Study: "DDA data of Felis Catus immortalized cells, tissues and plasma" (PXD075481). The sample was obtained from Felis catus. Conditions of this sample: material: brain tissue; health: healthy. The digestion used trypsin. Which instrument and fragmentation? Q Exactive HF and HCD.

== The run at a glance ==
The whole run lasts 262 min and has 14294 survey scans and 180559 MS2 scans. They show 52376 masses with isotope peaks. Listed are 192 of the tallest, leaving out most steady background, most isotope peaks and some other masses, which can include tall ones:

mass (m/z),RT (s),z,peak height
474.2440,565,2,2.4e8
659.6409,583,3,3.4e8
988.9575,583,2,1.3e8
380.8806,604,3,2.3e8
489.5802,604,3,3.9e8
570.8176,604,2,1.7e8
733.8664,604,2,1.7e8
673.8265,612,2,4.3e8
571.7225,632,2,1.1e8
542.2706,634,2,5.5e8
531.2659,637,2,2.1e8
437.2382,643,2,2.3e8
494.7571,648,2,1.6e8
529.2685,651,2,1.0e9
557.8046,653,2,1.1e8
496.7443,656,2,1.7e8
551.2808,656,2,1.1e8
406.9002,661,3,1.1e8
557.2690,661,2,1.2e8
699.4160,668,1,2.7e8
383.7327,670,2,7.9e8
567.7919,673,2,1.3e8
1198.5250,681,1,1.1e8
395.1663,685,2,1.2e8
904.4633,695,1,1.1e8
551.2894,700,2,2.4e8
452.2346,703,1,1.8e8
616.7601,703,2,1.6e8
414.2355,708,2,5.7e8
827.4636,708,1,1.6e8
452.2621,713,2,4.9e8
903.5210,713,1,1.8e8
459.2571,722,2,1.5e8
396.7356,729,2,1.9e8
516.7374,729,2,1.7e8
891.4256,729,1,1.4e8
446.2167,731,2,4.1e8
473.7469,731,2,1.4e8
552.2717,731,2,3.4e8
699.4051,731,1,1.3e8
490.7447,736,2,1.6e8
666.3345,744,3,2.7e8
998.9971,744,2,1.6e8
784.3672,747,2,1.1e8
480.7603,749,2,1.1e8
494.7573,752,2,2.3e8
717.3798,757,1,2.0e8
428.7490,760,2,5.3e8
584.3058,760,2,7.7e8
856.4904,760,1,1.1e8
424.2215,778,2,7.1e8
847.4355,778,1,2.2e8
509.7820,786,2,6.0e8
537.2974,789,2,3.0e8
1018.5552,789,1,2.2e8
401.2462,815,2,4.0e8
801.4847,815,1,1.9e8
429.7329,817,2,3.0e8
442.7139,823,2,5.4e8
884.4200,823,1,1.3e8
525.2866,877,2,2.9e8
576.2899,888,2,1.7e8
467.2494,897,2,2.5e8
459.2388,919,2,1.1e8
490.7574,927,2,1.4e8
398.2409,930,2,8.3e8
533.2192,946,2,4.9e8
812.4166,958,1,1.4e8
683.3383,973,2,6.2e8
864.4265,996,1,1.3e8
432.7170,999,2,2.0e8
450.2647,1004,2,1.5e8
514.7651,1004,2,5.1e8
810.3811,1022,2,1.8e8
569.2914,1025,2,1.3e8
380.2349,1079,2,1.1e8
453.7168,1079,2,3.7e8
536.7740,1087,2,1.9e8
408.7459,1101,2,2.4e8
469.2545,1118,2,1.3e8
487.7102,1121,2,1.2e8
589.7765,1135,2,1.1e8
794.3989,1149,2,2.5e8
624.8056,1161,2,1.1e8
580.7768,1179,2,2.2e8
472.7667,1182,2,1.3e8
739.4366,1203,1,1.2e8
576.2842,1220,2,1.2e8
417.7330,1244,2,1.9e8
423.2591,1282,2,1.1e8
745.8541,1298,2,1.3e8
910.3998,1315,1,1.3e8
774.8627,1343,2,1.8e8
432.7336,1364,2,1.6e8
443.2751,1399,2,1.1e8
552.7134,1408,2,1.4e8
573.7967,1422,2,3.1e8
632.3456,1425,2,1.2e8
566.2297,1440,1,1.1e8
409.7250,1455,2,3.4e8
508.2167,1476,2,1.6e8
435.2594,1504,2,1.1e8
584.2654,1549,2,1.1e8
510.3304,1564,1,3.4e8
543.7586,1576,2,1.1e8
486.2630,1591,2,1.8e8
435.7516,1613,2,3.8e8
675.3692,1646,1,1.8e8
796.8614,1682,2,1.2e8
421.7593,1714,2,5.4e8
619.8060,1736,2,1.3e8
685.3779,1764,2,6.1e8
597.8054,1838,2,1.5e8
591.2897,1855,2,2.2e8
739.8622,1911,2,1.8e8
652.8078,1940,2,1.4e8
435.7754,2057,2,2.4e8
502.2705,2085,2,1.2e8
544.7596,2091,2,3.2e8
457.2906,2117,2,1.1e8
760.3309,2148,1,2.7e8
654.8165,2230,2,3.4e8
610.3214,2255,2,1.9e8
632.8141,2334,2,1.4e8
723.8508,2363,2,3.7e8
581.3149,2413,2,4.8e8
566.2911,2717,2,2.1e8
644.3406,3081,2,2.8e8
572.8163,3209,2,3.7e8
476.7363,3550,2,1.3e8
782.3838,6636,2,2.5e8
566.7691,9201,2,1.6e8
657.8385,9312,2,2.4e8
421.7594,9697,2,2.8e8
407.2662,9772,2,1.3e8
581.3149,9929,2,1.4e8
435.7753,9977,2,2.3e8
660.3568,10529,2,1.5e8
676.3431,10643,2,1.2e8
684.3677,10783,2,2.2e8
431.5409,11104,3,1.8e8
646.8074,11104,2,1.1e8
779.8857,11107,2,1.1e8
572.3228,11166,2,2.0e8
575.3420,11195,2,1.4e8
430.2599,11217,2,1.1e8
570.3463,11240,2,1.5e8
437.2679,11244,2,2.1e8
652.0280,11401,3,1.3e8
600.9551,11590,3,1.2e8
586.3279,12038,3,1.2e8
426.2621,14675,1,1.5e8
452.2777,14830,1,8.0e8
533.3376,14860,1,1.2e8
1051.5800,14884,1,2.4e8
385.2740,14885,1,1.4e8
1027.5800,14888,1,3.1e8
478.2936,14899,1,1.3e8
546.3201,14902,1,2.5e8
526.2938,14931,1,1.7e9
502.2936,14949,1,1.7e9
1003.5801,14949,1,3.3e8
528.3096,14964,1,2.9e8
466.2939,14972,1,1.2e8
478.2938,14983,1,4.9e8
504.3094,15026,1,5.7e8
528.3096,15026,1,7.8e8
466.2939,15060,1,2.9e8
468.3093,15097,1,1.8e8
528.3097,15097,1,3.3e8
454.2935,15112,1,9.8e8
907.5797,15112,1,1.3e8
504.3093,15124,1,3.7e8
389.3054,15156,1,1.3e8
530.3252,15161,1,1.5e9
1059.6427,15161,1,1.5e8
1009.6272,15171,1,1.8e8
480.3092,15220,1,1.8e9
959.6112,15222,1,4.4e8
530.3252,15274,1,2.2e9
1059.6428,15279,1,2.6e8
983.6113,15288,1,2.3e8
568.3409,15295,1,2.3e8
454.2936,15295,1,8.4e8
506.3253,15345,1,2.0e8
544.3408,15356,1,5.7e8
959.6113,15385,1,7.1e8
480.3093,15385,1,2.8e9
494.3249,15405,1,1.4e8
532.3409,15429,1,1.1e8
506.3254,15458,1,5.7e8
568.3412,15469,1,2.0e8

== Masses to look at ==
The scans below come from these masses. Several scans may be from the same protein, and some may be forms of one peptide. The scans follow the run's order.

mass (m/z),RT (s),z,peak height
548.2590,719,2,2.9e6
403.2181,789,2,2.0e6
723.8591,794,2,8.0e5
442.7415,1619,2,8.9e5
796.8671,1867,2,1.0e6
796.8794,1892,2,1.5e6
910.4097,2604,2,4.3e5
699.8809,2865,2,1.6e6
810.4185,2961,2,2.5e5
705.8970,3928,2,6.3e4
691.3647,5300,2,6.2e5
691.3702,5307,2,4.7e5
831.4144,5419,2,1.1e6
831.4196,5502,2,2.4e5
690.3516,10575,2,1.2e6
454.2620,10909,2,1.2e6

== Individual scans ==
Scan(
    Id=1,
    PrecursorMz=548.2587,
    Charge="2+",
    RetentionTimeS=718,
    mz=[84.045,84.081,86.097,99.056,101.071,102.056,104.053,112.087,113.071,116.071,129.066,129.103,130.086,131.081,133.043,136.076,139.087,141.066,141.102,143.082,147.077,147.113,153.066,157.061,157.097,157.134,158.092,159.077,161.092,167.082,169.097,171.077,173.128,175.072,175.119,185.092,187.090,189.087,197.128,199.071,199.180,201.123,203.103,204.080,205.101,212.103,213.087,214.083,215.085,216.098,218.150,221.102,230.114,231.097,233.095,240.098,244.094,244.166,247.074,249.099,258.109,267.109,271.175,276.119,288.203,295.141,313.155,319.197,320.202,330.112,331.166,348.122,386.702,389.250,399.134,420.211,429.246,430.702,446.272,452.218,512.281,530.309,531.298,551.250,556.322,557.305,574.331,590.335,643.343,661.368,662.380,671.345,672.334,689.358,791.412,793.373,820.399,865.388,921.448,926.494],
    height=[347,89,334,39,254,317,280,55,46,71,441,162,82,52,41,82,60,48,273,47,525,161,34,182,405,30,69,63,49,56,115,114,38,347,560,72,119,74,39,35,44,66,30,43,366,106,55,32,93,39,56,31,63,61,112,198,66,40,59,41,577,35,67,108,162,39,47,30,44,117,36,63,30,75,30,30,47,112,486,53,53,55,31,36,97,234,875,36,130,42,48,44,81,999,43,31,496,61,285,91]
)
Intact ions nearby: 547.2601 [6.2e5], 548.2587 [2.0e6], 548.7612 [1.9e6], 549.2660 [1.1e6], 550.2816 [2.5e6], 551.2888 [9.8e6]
Possible sequences:
1) SSTMDQGTLR	confident
What each peak is:
| m/z | ion |
|---|---|
| 689.358 | y6 |
| 574.331 | y5 |
| 258.109 | b3-H2O |
| 175.119 | y1 |
| 147.077 | a2 |
| 820.399 | y7 |
| 446.272 | y4 |
| 205.101 | int(TM-CO) |
| 84.045 | imm. Q-NH3 |
| 175.072 | b2 |
| 86.097 | imm. L/I |
| 921.448 | y8 |
| 104.053 | imm. M |
| 101.071 | imm. Q |
| 557.305 | y5-NH3 |
| 157.061 | b2-H2O |
| 288.203 | y2 |
| 330.112 | int(TMD-H2O) |
| 171.077 | int(ST-H2O) |
| 233.095 | int(TM) |
| 276.119 | b3 |
| 556.322 | y5-H2O |
| 215.085 | int(TM-H2O) |
| 672.334 | y6-NH3 |
| 389.250 | y3 |
| 189.087 | int(ST) |
| 158.092 | y1-NH3 |
| 271.175 | y2-NH3 |
| 244.094 | int(DQ) |
| 348.122 | int(TMD) |
| 159.077 | int(GT) |
| 247.074 | int(MD) |
| 112.087 | imm. R-NH3 |
| 452.218 | y8-H2O++ |
| 131.081 | int(GT-CO) |
| 161.092 | int(ST-CO) |
| 141.066 | int(GT-H2O) |
| 429.246 | y4-NH3 |
| 671.345 | y6-H2O |
| 216.098 | int(DQ-CO) |

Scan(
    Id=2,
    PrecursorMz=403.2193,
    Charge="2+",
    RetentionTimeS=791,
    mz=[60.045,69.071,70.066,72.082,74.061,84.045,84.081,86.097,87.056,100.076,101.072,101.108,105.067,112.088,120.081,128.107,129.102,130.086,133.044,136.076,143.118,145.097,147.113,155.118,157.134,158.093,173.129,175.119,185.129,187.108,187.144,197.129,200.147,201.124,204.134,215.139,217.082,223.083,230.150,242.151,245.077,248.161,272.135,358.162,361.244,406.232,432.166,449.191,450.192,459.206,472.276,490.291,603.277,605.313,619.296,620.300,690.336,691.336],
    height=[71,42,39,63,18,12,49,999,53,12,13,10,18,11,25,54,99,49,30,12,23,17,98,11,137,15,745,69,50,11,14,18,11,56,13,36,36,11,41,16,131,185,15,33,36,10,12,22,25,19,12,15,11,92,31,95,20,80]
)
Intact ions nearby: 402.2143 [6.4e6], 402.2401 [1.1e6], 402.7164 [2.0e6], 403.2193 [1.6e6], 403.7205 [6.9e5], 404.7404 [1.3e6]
Possible sequences:
1) SIDEITK	fairly confident
2) SLDELTK	doubtful
The sequence fits with Ile and with Leu.
What each peak is (top candidate):
| m/z | ion |
|---|---|
| 86.097 | imm. L/I |
| 173.129 | a2 |
| 248.161 | y2 |
| 245.077 | int(DE) |
| 129.102 | y1-H2O |
| 147.113 | y1 |
| 605.313 | y5 |
| 60.045 | a1 |
| 201.124 | b2 |
| 84.081 | imm. K-NH3 |
| 130.086 | y1-NH3 |
| 230.150 | y2-H2O |
| 361.244 | y3 |
| 215.139 | int(IT) |
| 217.082 | int(DE-CO) |
| 358.162 | int(IDE) |
| 459.206 | int(DEIT) |
| 74.061 | imm. T |
| 197.129 | int(IT-H2O) |
| 490.291 | y4 |
| 187.144 | int(IT-CO) |
| 84.045 | imm. E-H2O |
| 472.276 | y4-H2O |
| 101.108 | imm. K |
Further peaks fit a co-eluting peptide: IAGLC[Carbamidomethyl]NR [z=2] - y1 175.119, b2 185.129, b3 242.151, y3 449.191, y5 619.296, y6 690.336

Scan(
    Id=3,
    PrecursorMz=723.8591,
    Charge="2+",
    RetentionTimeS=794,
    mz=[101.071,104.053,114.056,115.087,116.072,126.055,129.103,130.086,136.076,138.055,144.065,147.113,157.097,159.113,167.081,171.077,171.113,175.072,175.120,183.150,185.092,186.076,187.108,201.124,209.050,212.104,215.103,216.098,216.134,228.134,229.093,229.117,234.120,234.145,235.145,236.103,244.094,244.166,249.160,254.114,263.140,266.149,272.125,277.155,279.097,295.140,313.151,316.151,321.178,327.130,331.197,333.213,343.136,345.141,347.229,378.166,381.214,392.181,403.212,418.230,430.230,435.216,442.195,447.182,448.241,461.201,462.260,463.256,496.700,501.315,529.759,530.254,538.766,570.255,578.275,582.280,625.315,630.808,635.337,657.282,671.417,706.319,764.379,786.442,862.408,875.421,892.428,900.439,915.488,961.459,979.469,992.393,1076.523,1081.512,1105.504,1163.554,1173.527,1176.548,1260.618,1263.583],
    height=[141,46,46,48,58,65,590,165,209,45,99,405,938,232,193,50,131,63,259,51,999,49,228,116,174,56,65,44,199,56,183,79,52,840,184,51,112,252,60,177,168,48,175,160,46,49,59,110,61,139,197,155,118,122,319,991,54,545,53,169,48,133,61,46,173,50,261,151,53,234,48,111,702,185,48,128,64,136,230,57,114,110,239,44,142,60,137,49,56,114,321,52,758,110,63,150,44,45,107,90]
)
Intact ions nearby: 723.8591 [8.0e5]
Possible sequences:
1) VSPSPSQESLNSSK	confident
What each peak is:
| m/z | ion |
|---|---|
| 234.145 | y2 |
| 1076.523 | y10 |
| 538.766 | y10++ |
| 129.103 | y1-H2O |
| 147.113 | y1 |
| 979.469 | y9 |
| 764.379 | y7 |
| 159.113 | a2 |
| 635.337 | y6 |
| 187.108 | b2 |
| 216.134 | y2-H2O |
| 254.114 | int(SPS-H2O) |
| 272.125 | int(SPS) |
| 130.086 | y1-NH3 |
| 1163.554 | y11 |
| 101.071 | imm. Q |
| 327.130 | int(SQE-H2O) |
| 630.808 | y12++ |
| 435.216 | y4 |
| 582.280 | y11++ |
| 345.141 | int(SQE) |
| 961.459 | y9-H2O |
| 530.254 | y10-NH3++ |
| 1260.618 | y12 |
| 321.178 | y3 |
| 442.195 | int(PSQE) |
| 313.151 | int(PSQ) |
| 295.140 | int(PSQ-H2O) |
| 266.149 | b3-H2O |
| 529.759 | y10-H2O++ |

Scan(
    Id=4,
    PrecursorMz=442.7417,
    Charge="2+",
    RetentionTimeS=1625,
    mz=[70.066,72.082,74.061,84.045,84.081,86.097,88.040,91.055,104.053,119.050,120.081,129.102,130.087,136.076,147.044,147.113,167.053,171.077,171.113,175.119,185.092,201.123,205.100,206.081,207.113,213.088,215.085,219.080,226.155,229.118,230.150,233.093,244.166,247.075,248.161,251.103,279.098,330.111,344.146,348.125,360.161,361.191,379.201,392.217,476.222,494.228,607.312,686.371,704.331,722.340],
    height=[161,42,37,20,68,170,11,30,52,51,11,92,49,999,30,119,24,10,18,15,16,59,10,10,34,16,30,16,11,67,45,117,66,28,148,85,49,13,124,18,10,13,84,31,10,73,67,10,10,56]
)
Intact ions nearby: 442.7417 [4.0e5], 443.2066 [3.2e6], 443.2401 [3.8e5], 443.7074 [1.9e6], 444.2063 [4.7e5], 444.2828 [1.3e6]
Possible sequences:
1) TPDLDVPK	confident
What each peak is:
| m/z | ion |
|---|---|
| 86.097 | imm. L/I |
| 70.066 | imm. P |
| 344.146 | int(DLD) |
| 147.113 | y1 |
| 129.102 | y1-H2O |
| 84.081 | imm. K-NH3 |
| 244.166 | y2 |
| 130.087 | y1-NH3 |
| 72.082 | imm. V |
| 74.061 | a1 |
| 392.217 | y7++ |
| 171.113 | a2 |
| 88.040 | imm. D |
| 226.155 | y2-H2O |
| 686.371 | y6 |
Further peaks fit a co-eluting peptide: YDIDMTK [z=2] - y2 248.161, b2 279.098, y3 379.201, y4 494.228, y5 607.312, y6 722.340

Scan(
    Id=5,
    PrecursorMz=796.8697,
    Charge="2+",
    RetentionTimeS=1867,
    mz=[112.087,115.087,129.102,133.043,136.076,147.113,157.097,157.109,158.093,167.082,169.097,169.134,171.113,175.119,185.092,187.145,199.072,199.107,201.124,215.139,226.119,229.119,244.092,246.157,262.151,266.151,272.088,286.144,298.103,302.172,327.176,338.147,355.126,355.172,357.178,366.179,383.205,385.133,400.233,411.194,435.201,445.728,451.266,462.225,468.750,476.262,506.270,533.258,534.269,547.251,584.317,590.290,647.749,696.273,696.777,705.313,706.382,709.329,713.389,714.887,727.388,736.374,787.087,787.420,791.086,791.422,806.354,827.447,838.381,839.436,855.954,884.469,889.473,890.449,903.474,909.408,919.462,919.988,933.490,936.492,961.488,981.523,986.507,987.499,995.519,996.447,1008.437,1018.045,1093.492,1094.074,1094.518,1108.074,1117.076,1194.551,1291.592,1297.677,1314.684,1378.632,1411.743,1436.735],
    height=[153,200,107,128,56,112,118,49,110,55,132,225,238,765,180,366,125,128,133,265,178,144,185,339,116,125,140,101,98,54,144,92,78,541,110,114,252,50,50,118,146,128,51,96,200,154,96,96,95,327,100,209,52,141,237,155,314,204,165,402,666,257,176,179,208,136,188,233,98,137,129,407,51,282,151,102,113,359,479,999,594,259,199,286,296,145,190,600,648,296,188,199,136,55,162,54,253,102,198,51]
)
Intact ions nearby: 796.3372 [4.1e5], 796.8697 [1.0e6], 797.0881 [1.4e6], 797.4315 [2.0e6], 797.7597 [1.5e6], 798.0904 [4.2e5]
Possible sequences:
1) TLSPTPSAEGYQDAR	fairly confident
What each peak is:
| m/z | ion |
|---|---|
| 175.119 | y1 |
| 1093.492 | y10 |
| 187.145 | a2 |
| 246.157 | y2 |
| 547.251 | y10++ |
| 215.139 | b2 |
| 709.329 | y6 |
| 1291.592 | y12 |
| 112.087 | imm. R-NH3 |
| 996.447 | y9 |
| 158.093 | y1-NH3 |
| 909.408 | y8 |
| 1378.632 | y13 |
| 838.381 | y7 |
| 136.076 | imm. Y |
| 1194.551 | y11 |
| 302.172 | b3 |
| 157.109 | y1-H2O |
Further peaks fit a co-eluting peptide: VEQDLAMGTDAEGEK [z=2] - y1 147.113, b2 229.119, b3 357.178, y4 462.225, y5 533.258, y8 806.354, y10 1008.437

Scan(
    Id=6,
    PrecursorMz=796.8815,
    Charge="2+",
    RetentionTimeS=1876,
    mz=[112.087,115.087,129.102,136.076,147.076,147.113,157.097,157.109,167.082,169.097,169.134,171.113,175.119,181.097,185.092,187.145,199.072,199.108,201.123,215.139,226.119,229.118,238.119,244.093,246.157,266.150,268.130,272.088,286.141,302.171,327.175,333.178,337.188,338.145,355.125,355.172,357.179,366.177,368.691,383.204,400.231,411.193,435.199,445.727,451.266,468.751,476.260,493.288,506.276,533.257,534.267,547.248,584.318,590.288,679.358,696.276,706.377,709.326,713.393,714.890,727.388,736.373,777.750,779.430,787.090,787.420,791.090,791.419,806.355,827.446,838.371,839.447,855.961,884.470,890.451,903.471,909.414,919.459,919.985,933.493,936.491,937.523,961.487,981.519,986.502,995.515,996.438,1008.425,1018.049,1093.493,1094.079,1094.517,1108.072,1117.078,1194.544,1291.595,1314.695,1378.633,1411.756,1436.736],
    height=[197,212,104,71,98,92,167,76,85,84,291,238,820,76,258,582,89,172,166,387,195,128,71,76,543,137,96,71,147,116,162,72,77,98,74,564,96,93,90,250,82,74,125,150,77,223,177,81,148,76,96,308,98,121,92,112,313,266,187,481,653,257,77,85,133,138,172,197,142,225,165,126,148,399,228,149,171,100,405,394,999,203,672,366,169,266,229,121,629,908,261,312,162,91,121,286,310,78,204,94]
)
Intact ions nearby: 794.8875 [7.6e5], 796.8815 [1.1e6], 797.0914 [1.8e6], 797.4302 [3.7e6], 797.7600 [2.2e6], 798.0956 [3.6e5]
Same precursor as scan 5 and at about the same time. Recurring here: that scan's y7, y8, y9, y10, y10++, y11, y12 and y13.
Possible sequences:
1) TLSPTPSAEGYQDAR	confident
What each peak is:
| m/z | ion |
|---|---|
| 1093.493 | y10 |
| 175.119 | y1 |
| 187.145 | a2 |
| 246.157 | y2 |
| 215.139 | b2 |
| 547.248 | y10++ |
| 1291.595 | y12 |
| 709.326 | y6 |
| 996.438 | y9 |
| 112.087 | imm. R-NH3 |
| 909.414 | y8 |
| 838.371 | y7 |
| 286.141 | int(SPT) |
| 1194.544 | y11 |
| 302.171 | b3 |
| 268.130 | int(SPT-H2O) |
| 1378.633 | y13 |
| 157.109 | y1-H2O |
| 136.076 | imm. Y |
Further peaks fit a co-eluting peptide: VEQDLAMGTDAEGEK [z=2] - y1 147.113, b2 229.118, y3 333.178, b3 357.179, y5 533.257, y8 806.355

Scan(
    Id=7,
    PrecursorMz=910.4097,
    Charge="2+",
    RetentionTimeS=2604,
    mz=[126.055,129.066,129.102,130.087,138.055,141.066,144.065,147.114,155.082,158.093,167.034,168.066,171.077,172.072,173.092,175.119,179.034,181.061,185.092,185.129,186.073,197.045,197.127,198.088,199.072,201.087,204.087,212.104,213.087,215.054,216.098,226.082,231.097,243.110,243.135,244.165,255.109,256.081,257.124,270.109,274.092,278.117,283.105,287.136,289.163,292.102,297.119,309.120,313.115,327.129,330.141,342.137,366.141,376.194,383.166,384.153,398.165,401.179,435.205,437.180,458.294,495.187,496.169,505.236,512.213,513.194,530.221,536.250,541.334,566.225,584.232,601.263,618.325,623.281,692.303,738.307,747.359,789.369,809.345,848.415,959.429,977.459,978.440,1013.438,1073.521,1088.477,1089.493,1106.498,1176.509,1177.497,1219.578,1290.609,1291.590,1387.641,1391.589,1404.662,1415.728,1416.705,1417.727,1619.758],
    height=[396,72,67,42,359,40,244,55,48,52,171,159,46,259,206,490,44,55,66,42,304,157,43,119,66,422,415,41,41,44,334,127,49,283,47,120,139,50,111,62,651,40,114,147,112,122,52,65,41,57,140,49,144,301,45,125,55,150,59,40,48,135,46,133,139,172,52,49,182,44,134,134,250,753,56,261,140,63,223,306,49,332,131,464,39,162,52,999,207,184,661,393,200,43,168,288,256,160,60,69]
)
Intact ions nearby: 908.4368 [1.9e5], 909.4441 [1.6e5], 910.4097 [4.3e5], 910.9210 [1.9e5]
Possible sequences:
1) AESQNAIEETELESNR	confident
What each peak is:
| m/z | ion |
|---|---|
| 1106.498 | y9 |
| 1219.578 | y10 |
| 175.119 | y1 |
| 201.087 | b2 |
| 1290.609 | y11 |
| 977.459 | y8 |
| 848.415 | y7 |
| 376.194 | y3 |
| 1404.662 | y12 |
| 618.325 | y5 |
| 173.092 | a2 |
| 513.194 | b5-NH3 |
| 1088.477 | y9-H2O |
| 401.179 | int(SQNA) |
| 330.141 | int(SQN) |
| 747.359 | y6 |
| 512.213 | b5-H2O |
| 584.232 | b6-NH3 |
| 601.263 | b6 |
| 505.236 | y4 |
| 289.163 | y2 |
| 1619.758 | y14 |
| 270.109 | b3-H2O |
| 398.165 | b4-H2O |
| 530.221 | b5 |
| 158.093 | y1-NH3 |
| 959.429 | y8-H2O |
| 1387.641 | y12-NH3 |

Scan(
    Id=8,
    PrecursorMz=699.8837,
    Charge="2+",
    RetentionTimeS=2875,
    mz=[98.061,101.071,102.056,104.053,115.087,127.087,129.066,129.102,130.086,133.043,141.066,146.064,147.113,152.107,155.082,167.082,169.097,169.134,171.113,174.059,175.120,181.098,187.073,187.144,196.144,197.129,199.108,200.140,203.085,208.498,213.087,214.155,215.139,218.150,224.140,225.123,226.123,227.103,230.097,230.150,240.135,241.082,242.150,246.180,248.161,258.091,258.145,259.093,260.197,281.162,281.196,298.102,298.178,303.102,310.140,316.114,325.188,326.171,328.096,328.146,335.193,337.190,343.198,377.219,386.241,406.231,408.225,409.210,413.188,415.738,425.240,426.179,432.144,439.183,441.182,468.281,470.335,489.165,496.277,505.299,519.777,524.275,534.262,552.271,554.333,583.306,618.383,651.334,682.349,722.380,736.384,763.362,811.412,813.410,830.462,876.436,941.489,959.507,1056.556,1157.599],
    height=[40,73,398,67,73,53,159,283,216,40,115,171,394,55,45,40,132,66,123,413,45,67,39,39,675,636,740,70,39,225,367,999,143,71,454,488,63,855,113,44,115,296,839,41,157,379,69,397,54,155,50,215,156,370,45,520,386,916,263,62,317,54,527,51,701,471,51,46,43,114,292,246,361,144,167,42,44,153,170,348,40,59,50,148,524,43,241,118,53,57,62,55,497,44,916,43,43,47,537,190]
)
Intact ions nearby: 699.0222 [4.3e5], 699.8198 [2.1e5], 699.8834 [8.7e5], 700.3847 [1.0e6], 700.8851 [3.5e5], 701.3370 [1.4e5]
Possible sequences:
1) QLTPEPDIVASTK	confident
What each peak is:
| m/z | ion |
|---|---|
| 214.155 | a2 |
| 326.171 | b3-NH3 |
| 830.462 | y8 |
| 242.150 | b2 |
| 1056.556 | y10 |
| 343.198 | b3 |
| 225.123 | b2-NH3 |
| 406.231 | y4 |
| 224.140 | b2-H2O |
| 102.056 | imm. E |
| 147.113 | y1 |
| 325.188 | b3-H2O |
| 505.299 | y5 |
| 335.193 | y3 |
| 425.240 | int(PDIV) |
| 129.102 | y1-H2O |
| 618.383 | y6 |
| 130.086 | y1-NH3 |
| 1157.599 | y11 |
| 496.277 | int(PDIVA) |
| 248.161 | y2 |
| 552.271 | b5-NH3 |
| 439.183 | int(PEPD) |
| 651.334 | int(PEPDIV) |
| 240.135 | int(VAS-H2O) |
| 415.738 | y8++ |
| 101.071 | a1 |
| 258.145 | int(VAS) |
| 763.362 | b7-H2O |
| 959.507 | y9 |
| 230.150 | y2-H2O |
| 583.306 | int(PDIVAS) |
| 941.489 | y9-H2O |
| 519.777 | y10-H2O++ |

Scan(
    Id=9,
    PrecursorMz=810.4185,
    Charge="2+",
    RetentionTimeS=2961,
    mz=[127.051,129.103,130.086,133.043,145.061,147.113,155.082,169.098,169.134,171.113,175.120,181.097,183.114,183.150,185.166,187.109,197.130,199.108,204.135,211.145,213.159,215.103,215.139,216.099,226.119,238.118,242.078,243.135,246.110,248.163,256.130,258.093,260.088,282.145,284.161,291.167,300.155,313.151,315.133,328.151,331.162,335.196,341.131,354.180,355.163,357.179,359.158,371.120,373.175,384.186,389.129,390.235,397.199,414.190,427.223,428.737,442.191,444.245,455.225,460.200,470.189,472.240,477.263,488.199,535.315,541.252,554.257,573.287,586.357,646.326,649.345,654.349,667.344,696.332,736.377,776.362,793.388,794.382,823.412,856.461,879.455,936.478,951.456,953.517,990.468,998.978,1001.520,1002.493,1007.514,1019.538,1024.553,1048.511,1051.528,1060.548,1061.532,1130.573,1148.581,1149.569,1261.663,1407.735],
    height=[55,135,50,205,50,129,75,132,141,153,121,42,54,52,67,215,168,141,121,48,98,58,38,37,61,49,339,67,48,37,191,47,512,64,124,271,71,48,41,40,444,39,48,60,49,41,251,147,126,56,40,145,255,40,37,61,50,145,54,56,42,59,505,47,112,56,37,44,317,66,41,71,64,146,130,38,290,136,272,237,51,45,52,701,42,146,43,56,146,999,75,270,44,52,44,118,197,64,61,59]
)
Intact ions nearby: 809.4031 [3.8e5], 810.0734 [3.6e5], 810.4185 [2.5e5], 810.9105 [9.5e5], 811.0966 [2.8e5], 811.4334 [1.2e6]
Possible sequences:
1) GSDVLEPVSSNSLSTK	confident
What each peak is:
| m/z | ion |
|---|---|
| 1019.538 | y10 |
| 260.088 | b3 |
| 331.162 | a4 |
| 242.078 | b3-H2O |
| 823.412 | y8 |
| 359.158 | b4 |
| 1148.581 | y11 |
| 444.245 | a5 |
| 129.103 | y1-H2O |
| 736.377 | y7 |
| 147.113 | y1 |
| 284.161 | int(PVS) |
| 1130.573 | y11-H2O |
| 535.315 | y5 |
| 1261.663 | y12 |
| 472.240 | b5 |
| 127.051 | b2-H2O |
| 145.061 | b2 |
| 130.086 | y1-NH3 |
| 1001.520 | y10-H2O |
| 649.345 | y6 |
| 335.196 | y3 |
| 248.163 | y2 |
Further peaks fit a co-eluting peptide: TPC[Carbamidomethyl]TVSC[Carbamidomethyl]NIPVVSGK [z=2] - b2 199.108, y2 204.135, y3 291.167, y4 390.235, y6 586.357, y10 1060.548

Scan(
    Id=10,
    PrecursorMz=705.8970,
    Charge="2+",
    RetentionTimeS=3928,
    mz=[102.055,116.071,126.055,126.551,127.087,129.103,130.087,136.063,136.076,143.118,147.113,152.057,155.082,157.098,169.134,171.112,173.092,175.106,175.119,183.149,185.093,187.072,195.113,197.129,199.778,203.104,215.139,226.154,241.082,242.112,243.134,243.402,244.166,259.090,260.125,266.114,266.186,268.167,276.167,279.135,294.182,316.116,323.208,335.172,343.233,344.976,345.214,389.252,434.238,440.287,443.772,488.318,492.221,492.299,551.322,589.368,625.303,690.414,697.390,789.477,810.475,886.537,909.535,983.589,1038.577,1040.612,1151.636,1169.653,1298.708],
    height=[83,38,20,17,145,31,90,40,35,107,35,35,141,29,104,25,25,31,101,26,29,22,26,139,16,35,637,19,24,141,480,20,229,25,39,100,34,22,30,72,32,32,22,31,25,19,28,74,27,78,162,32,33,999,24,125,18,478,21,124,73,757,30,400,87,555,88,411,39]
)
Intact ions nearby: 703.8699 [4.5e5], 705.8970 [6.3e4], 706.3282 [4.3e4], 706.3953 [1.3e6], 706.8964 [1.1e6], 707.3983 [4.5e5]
Possible sequences:
1) TTGIEVLQEPVPK	fairly confident
What each peak is:
| m/z | ion |
|---|---|
| 244.166 | y2 |
| 242.112 | b3-H2O |
| 130.087 | y1-NH3 |
| 1038.577 | y9 |
| 102.055 | imm. E |
| 440.287 | y4 |
| 810.475 | y7 |
| 260.125 | b3 |
| 203.104 | b2 |
| 147.113 | y1 |
| 129.103 | y1-H2O |
| 175.106 | a2 |
| 909.535 | y8 |
| 185.093 | b2-H2O |
| 343.233 | y3 |
| 551.322 | y5-H2O |
| 697.390 | y6 |
| 226.154 | y2-H2O |
Further peaks fit a co-eluting peptide: LEEGPPVTTVLTR [z=2] - y1 175.119, b2 243.134, y2 276.167, y3 389.252, y4 488.318, y5 589.368, y6 690.414, y8 886.537, y9 983.589, y10 1040.612, y11 1169.653

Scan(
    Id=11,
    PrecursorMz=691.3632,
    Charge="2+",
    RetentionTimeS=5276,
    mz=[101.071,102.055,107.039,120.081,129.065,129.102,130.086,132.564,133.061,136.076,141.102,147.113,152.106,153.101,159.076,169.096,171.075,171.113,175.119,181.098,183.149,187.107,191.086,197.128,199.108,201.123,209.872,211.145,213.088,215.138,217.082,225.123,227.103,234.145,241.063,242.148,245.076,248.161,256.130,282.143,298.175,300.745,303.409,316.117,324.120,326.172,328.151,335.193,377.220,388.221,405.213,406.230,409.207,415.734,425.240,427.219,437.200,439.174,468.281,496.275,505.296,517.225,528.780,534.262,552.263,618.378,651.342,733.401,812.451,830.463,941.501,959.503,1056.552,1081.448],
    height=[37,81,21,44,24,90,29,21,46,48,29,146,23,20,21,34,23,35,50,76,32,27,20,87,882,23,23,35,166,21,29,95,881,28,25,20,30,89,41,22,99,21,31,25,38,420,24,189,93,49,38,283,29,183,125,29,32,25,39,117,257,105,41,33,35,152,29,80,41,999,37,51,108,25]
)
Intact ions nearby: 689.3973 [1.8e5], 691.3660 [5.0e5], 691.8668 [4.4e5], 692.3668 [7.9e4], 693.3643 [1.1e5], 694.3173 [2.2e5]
Against scan 8, this peptide measures about 17.04 Da lighter. Shared peaks include scan 8's y3, y4, y5, y6, y8, y8++, y9 and y10.
Possible sequences:
1) [Gln->pyro-Glu]-QLTPEPDIVASTK	confident
What each peak is:
| m/z | ion |
|---|---|
| 830.463 | y8 |
| 199.108 | int(TP) |
| 227.103 | int(PE) |
| 326.172 | b3 |
| 406.230 | y4 |
| 505.296 | y5 |
| 335.193 | y3 |
| 415.734 | y8++ |
| 213.088 | int(PD) |
| 618.378 | y6 |
| 147.113 | y1 |
| 425.240 | int(PDIV) |
| 496.275 | int(PDIVA) |
| 1056.552 | y10 |
| 298.175 | a3 |
| 225.123 | b2 |
| 129.102 | y1-H2O |
| 248.161 | y2 |
| 197.128 | a2 |
| 102.055 | imm. E |
| 733.401 | y7 |
| 181.098 | int(TP-H2O) |
| 959.503 | y9 |
| 388.221 | y4-H2O |
| 528.780 | y10++ |
| 812.451 | y8-H2O |
| 405.213 | b4-H2O |
| 941.501 | y9-H2O |
| 101.071 | imm. Q |
| 171.113 | int(VA) |
| 552.263 | b5 |
| 534.262 | b5-H2O |
| 130.086 | y1-NH3 |
| 328.151 | int(TPE) |
| 159.076 | int(AS) |
| 215.138 | int(LT) |

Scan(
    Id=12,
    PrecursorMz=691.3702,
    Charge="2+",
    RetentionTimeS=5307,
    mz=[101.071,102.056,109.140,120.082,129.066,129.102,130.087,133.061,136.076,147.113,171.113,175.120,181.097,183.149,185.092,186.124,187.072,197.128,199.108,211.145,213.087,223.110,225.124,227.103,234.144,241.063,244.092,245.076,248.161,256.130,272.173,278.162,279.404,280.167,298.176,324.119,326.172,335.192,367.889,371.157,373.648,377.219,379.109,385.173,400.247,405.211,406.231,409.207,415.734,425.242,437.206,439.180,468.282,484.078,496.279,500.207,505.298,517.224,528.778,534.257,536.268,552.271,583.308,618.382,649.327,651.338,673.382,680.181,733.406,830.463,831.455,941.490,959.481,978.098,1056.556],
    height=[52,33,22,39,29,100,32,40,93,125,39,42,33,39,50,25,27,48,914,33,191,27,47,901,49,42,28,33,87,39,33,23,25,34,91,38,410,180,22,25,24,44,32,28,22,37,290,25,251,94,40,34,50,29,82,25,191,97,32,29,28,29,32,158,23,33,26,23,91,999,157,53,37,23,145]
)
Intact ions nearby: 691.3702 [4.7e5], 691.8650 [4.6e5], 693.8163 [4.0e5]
The same precursor as scan 11. The peaks in common include scan 11's y4, y5, y6, y7, y8, y8++, y10 and y10++.
Possible sequences:
1) [Gln->pyro-Glu]-QLTPEPDIVASTK	confident
What each peak is:
| m/z | ion |
|---|---|
| 830.463 | y8 |
| 199.108 | int(TP) |
| 227.103 | int(PE) |
| 326.172 | b3 |
| 406.231 | y4 |
| 415.734 | y8++ |
| 505.298 | y5 |
| 213.087 | int(PD) |
| 335.192 | y3 |
| 618.382 | y6 |
| 1056.556 | y10 |
| 147.113 | y1 |
| 129.102 | y1-H2O |
| 425.242 | int(PDIV) |
| 298.176 | a3 |
| 733.406 | y7 |
| 248.161 | y2 |
| 496.279 | int(PDIVA) |
| 941.490 | y9-H2O |
| 101.071 | imm. Q |
| 185.092 | int(PD-CO) |
| 197.128 | a2 |
| 225.124 | b2 |
| 171.113 | int(VA) |
| 405.211 | b4-H2O |
| 959.481 | b9-NH3 |
| 439.180 | int(PEPD) |
| 102.056 | imm. E |
| 181.097 | int(TP-H2O) |
| 651.338 | int(PEPDIV) |
| 130.087 | y1-NH3 |
| 528.778 | y10++ |
| 583.308 | int(PDIVAS) |
| 552.271 | b5 |
| 534.257 | b5-H2O |

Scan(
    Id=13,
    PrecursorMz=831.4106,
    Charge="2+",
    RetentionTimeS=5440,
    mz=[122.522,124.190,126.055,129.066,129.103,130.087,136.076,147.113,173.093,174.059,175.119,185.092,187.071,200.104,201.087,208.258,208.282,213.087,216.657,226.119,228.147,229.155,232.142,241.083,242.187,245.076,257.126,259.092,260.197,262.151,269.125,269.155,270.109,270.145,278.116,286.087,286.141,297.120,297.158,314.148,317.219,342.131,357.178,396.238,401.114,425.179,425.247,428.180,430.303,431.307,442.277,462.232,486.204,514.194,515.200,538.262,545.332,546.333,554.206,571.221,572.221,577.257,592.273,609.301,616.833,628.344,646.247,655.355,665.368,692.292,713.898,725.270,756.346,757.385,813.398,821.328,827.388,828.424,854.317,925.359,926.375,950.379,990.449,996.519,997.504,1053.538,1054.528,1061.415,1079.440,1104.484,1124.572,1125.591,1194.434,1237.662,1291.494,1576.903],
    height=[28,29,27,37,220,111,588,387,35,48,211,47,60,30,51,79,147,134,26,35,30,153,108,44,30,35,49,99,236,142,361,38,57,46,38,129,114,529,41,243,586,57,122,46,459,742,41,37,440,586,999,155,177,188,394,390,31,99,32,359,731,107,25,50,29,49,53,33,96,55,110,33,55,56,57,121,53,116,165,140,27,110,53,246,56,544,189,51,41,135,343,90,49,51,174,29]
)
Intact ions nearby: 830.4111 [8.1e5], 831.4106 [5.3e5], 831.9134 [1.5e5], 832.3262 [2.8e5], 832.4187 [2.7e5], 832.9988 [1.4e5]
Possible sequences:
1) [Gln->pyro-Glu]-QGGAQLAGPAAEADPLGR	confident
What each peak is:
| m/z | ion |
|---|---|
| 442.277 | y4 |
| 425.179 | b5 |
| 1053.538 | y11 |
| 297.120 | b4 |
| 538.262 | b6 |
| 269.125 | a4 |
| 1124.572 | y12 |
| 996.519 | y10 |
| 314.148 | int(GGAQ) |
| 175.119 | y1 |
| 828.424 | y8 |
| 232.142 | y2 |
| 757.385 | y7 |
| 1237.662 | y13 |
| 609.301 | b7 |
| 257.126 | int(GAQ) |
| 628.344 | y6 |
| 297.158 | int(AGPA) |
| 226.119 | int(AGP) |
| 592.273 | b7-NH3 |

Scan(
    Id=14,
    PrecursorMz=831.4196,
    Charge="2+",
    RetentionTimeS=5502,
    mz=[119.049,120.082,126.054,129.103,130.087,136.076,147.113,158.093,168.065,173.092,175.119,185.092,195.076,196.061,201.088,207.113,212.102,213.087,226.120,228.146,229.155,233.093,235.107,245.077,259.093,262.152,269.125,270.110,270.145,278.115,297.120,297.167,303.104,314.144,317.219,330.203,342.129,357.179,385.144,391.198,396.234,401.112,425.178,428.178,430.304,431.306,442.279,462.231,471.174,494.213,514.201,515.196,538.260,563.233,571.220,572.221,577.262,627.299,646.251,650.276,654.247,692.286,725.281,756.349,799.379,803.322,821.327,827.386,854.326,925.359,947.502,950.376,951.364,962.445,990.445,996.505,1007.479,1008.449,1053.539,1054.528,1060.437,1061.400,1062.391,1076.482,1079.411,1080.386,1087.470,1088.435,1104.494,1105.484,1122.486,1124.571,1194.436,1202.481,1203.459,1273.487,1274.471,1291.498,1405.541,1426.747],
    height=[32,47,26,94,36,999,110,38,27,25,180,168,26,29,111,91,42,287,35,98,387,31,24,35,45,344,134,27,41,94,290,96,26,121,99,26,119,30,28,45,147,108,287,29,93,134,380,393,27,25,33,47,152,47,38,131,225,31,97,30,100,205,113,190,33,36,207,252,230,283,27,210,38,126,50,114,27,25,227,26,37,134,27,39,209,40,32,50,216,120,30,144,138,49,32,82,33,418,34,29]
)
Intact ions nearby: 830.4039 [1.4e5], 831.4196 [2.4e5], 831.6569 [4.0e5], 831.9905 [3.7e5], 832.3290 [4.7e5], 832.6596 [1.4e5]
Same precursor as scan 13. The peaks in common include that scan's b4, b5, b6, y1, y4, y10, y11 and y12.
Possible sequences:
1) [Gln->pyro-Glu]-QGGAQLAGPAAEADPLGR	fairly confident
What each peak is:
| m/z | ion |
|---|---|
| 442.279 | y4 |
| 297.120 | b4 |
| 425.178 | b5 |
| 1053.539 | y11 |
| 175.119 | y1 |
| 538.260 | b6 |
| 1124.571 | y12 |
| 269.125 | a4 |
| 996.505 | y10 |
| 158.093 | y1-NH3 |

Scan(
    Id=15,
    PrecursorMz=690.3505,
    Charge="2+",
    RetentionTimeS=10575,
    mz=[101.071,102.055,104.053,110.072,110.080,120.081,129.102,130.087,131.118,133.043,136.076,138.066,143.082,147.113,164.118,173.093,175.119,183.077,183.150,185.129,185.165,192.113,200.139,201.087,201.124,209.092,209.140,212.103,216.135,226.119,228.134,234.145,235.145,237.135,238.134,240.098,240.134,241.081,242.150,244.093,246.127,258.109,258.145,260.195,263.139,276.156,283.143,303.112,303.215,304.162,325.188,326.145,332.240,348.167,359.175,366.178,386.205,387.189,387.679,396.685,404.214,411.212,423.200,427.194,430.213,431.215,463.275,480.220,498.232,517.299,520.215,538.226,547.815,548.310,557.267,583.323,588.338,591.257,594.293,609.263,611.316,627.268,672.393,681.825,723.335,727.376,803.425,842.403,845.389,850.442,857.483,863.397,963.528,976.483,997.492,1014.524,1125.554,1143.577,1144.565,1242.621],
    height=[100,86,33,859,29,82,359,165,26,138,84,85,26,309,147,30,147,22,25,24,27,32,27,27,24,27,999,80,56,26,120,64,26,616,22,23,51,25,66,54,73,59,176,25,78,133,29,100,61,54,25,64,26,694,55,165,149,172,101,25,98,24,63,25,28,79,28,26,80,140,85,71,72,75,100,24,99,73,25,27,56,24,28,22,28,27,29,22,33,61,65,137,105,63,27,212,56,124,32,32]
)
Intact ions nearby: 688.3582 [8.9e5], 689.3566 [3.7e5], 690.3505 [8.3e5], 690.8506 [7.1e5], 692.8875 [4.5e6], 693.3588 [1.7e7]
Possible sequences:
1) HVEPNNTAIQEK	confident
What each peak is:
| m/z | ion |
|---|---|
| 209.140 | a2 |
| 110.072 | imm. H |
| 348.167 | b3-H2O |
| 237.135 | b2 |
| 129.102 | y1-H2O |
| 147.113 | y1 |
| 1014.524 | y9 |
| 258.145 | y2-H2O |
| 387.189 | y3-NH3 |
| 366.178 | b3 |
| 130.087 | y1-NH3 |
| 386.205 | y3-H2O |
| 517.299 | y4 |
| 863.397 | b8 |
| 276.156 | y2 |
| 1143.577 | y10 |
| 387.679 | b7-H2O++ |
| 101.071 | imm. Q |
| 588.338 | y5 |
| 404.214 | y3 |
| 102.055 | imm. E |
| 498.232 | int(PNNTA) |
| 212.103 | int(PN) |
| 242.150 | int(IQ) |
| 326.145 | int(PNN) |
| 423.200 | b8-H2O++ |
| 976.483 | b9 |
| 258.109 | int(QE) |
| 611.316 | int(PNNTAI) |
| 1125.554 | y10-H2O |
| 845.389 | b8-H2O |
| 1242.621 | y11 |
| 173.093 | int(TA) |
| 803.425 | y7 |
| 997.492 | y9-NH3 |
| 396.685 | b7++ |
| 427.194 | int(PNNT) |
| 185.129 | int(AI) |
| 240.098 | int(QE-H2O) |

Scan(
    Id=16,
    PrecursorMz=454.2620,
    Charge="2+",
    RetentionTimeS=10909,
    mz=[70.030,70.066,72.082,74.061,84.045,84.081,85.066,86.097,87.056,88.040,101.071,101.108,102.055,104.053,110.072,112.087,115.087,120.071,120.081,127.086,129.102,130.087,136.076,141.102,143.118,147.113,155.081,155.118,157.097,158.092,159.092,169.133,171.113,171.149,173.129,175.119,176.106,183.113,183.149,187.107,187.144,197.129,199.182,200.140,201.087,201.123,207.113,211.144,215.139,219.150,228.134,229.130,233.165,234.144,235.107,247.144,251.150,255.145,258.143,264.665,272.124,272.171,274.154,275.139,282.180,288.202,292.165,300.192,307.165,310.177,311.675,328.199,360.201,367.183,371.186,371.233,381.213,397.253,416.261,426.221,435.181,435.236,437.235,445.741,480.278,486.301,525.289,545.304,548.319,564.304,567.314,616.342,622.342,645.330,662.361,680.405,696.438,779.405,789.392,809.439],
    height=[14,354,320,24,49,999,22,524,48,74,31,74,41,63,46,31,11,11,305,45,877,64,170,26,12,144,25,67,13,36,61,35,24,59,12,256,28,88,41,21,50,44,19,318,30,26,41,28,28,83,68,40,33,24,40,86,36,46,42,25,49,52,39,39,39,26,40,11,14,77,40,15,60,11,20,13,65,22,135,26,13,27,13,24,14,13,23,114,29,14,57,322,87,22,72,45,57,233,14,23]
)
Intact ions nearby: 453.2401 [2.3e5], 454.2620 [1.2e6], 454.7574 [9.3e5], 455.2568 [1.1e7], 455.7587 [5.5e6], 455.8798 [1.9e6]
Possible sequences:
1) KYAEAVAR	fairly confident
What each peak is:
| m/z | ion |
|---|---|
| 84.081 | imm. K-NH3 |
| 616.342 | y6 |
| 72.082 | imm. V |
| 175.119 | y1 |
| 779.405 | y7 |
| 136.076 | imm. Y |
| 416.261 | y4 |
| 545.304 | y5 |
| 101.108 | a1 |
| 272.124 | int(AEA) |
| 84.045 | imm. E-H2O |
| 102.055 | imm. E |
| 292.165 | b2 |
| 229.130 | y2-NH3 |
| 274.154 | b2-H2O |
| 275.139 | b2-NH3 |
| 158.092 | y1-NH3 |
| 112.087 | imm. R-NH3 |
| 445.741 | p-NH3++ |
| 645.330 | b6-NH3 |
| 328.199 | y3-NH3 |

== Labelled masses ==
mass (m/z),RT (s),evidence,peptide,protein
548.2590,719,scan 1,SSTMDQGTLR,IGFALS
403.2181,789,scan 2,SIDEITK,WDR44
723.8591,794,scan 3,VSPSPSQESLNSSK,WDR44
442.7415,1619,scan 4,TPDLDVPK,WDR44
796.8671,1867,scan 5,TLSPTPSAEGYQDAR,ABLIM1
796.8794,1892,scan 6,TLSPTPSAEGYQDAR,ABLIM1
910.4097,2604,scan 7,AESQNAIEETELESNR,WDR44
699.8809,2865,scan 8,QLTPEPDIVASTK,WDR44
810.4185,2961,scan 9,GSDVLEPVSSNSLSTK,WDR44
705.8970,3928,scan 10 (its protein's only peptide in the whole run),TTGIEVLQEPVPK,TK2 (rests on one peptide)
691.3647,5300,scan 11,[Gln->pyro-Glu]-QLTPEPDIVASTK,WDR44
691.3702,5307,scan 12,[Gln->pyro-Glu]-QLTPEPDIVASTK,WDR44
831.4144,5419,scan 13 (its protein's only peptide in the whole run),[Gln->pyro-Glu]-QGGAQLAGPAAEADPLGR,RNF114 (rests on one peptide)
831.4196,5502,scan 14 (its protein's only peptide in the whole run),[Gln->pyro-Glu]-QGGAQLAGPAAEADPLGR,RNF114 (rests on one peptide)
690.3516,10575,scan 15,HVEPNNTAIQEK,IGFALS
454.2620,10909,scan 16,KYAEAVAR,PGK1

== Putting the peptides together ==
- Scans 1 and 15: 2 peptides of Hydroxyacylglutathione hydrolase, mitochondrial (IGFALS, A0ABI7WDT4). These scans cover residues 42-51 and 234-245 of its 524 residues.
- Scans 2, 3, 4, 7, 8, 9, 11 and 12: 6 peptides of WD repeat-containing protein 44 (WDR44, A0ABI7VVF5). These scans cover residues 124-139, 150-156, 185-200, 216-228, 270-277 and 559-572 of its 912 residues.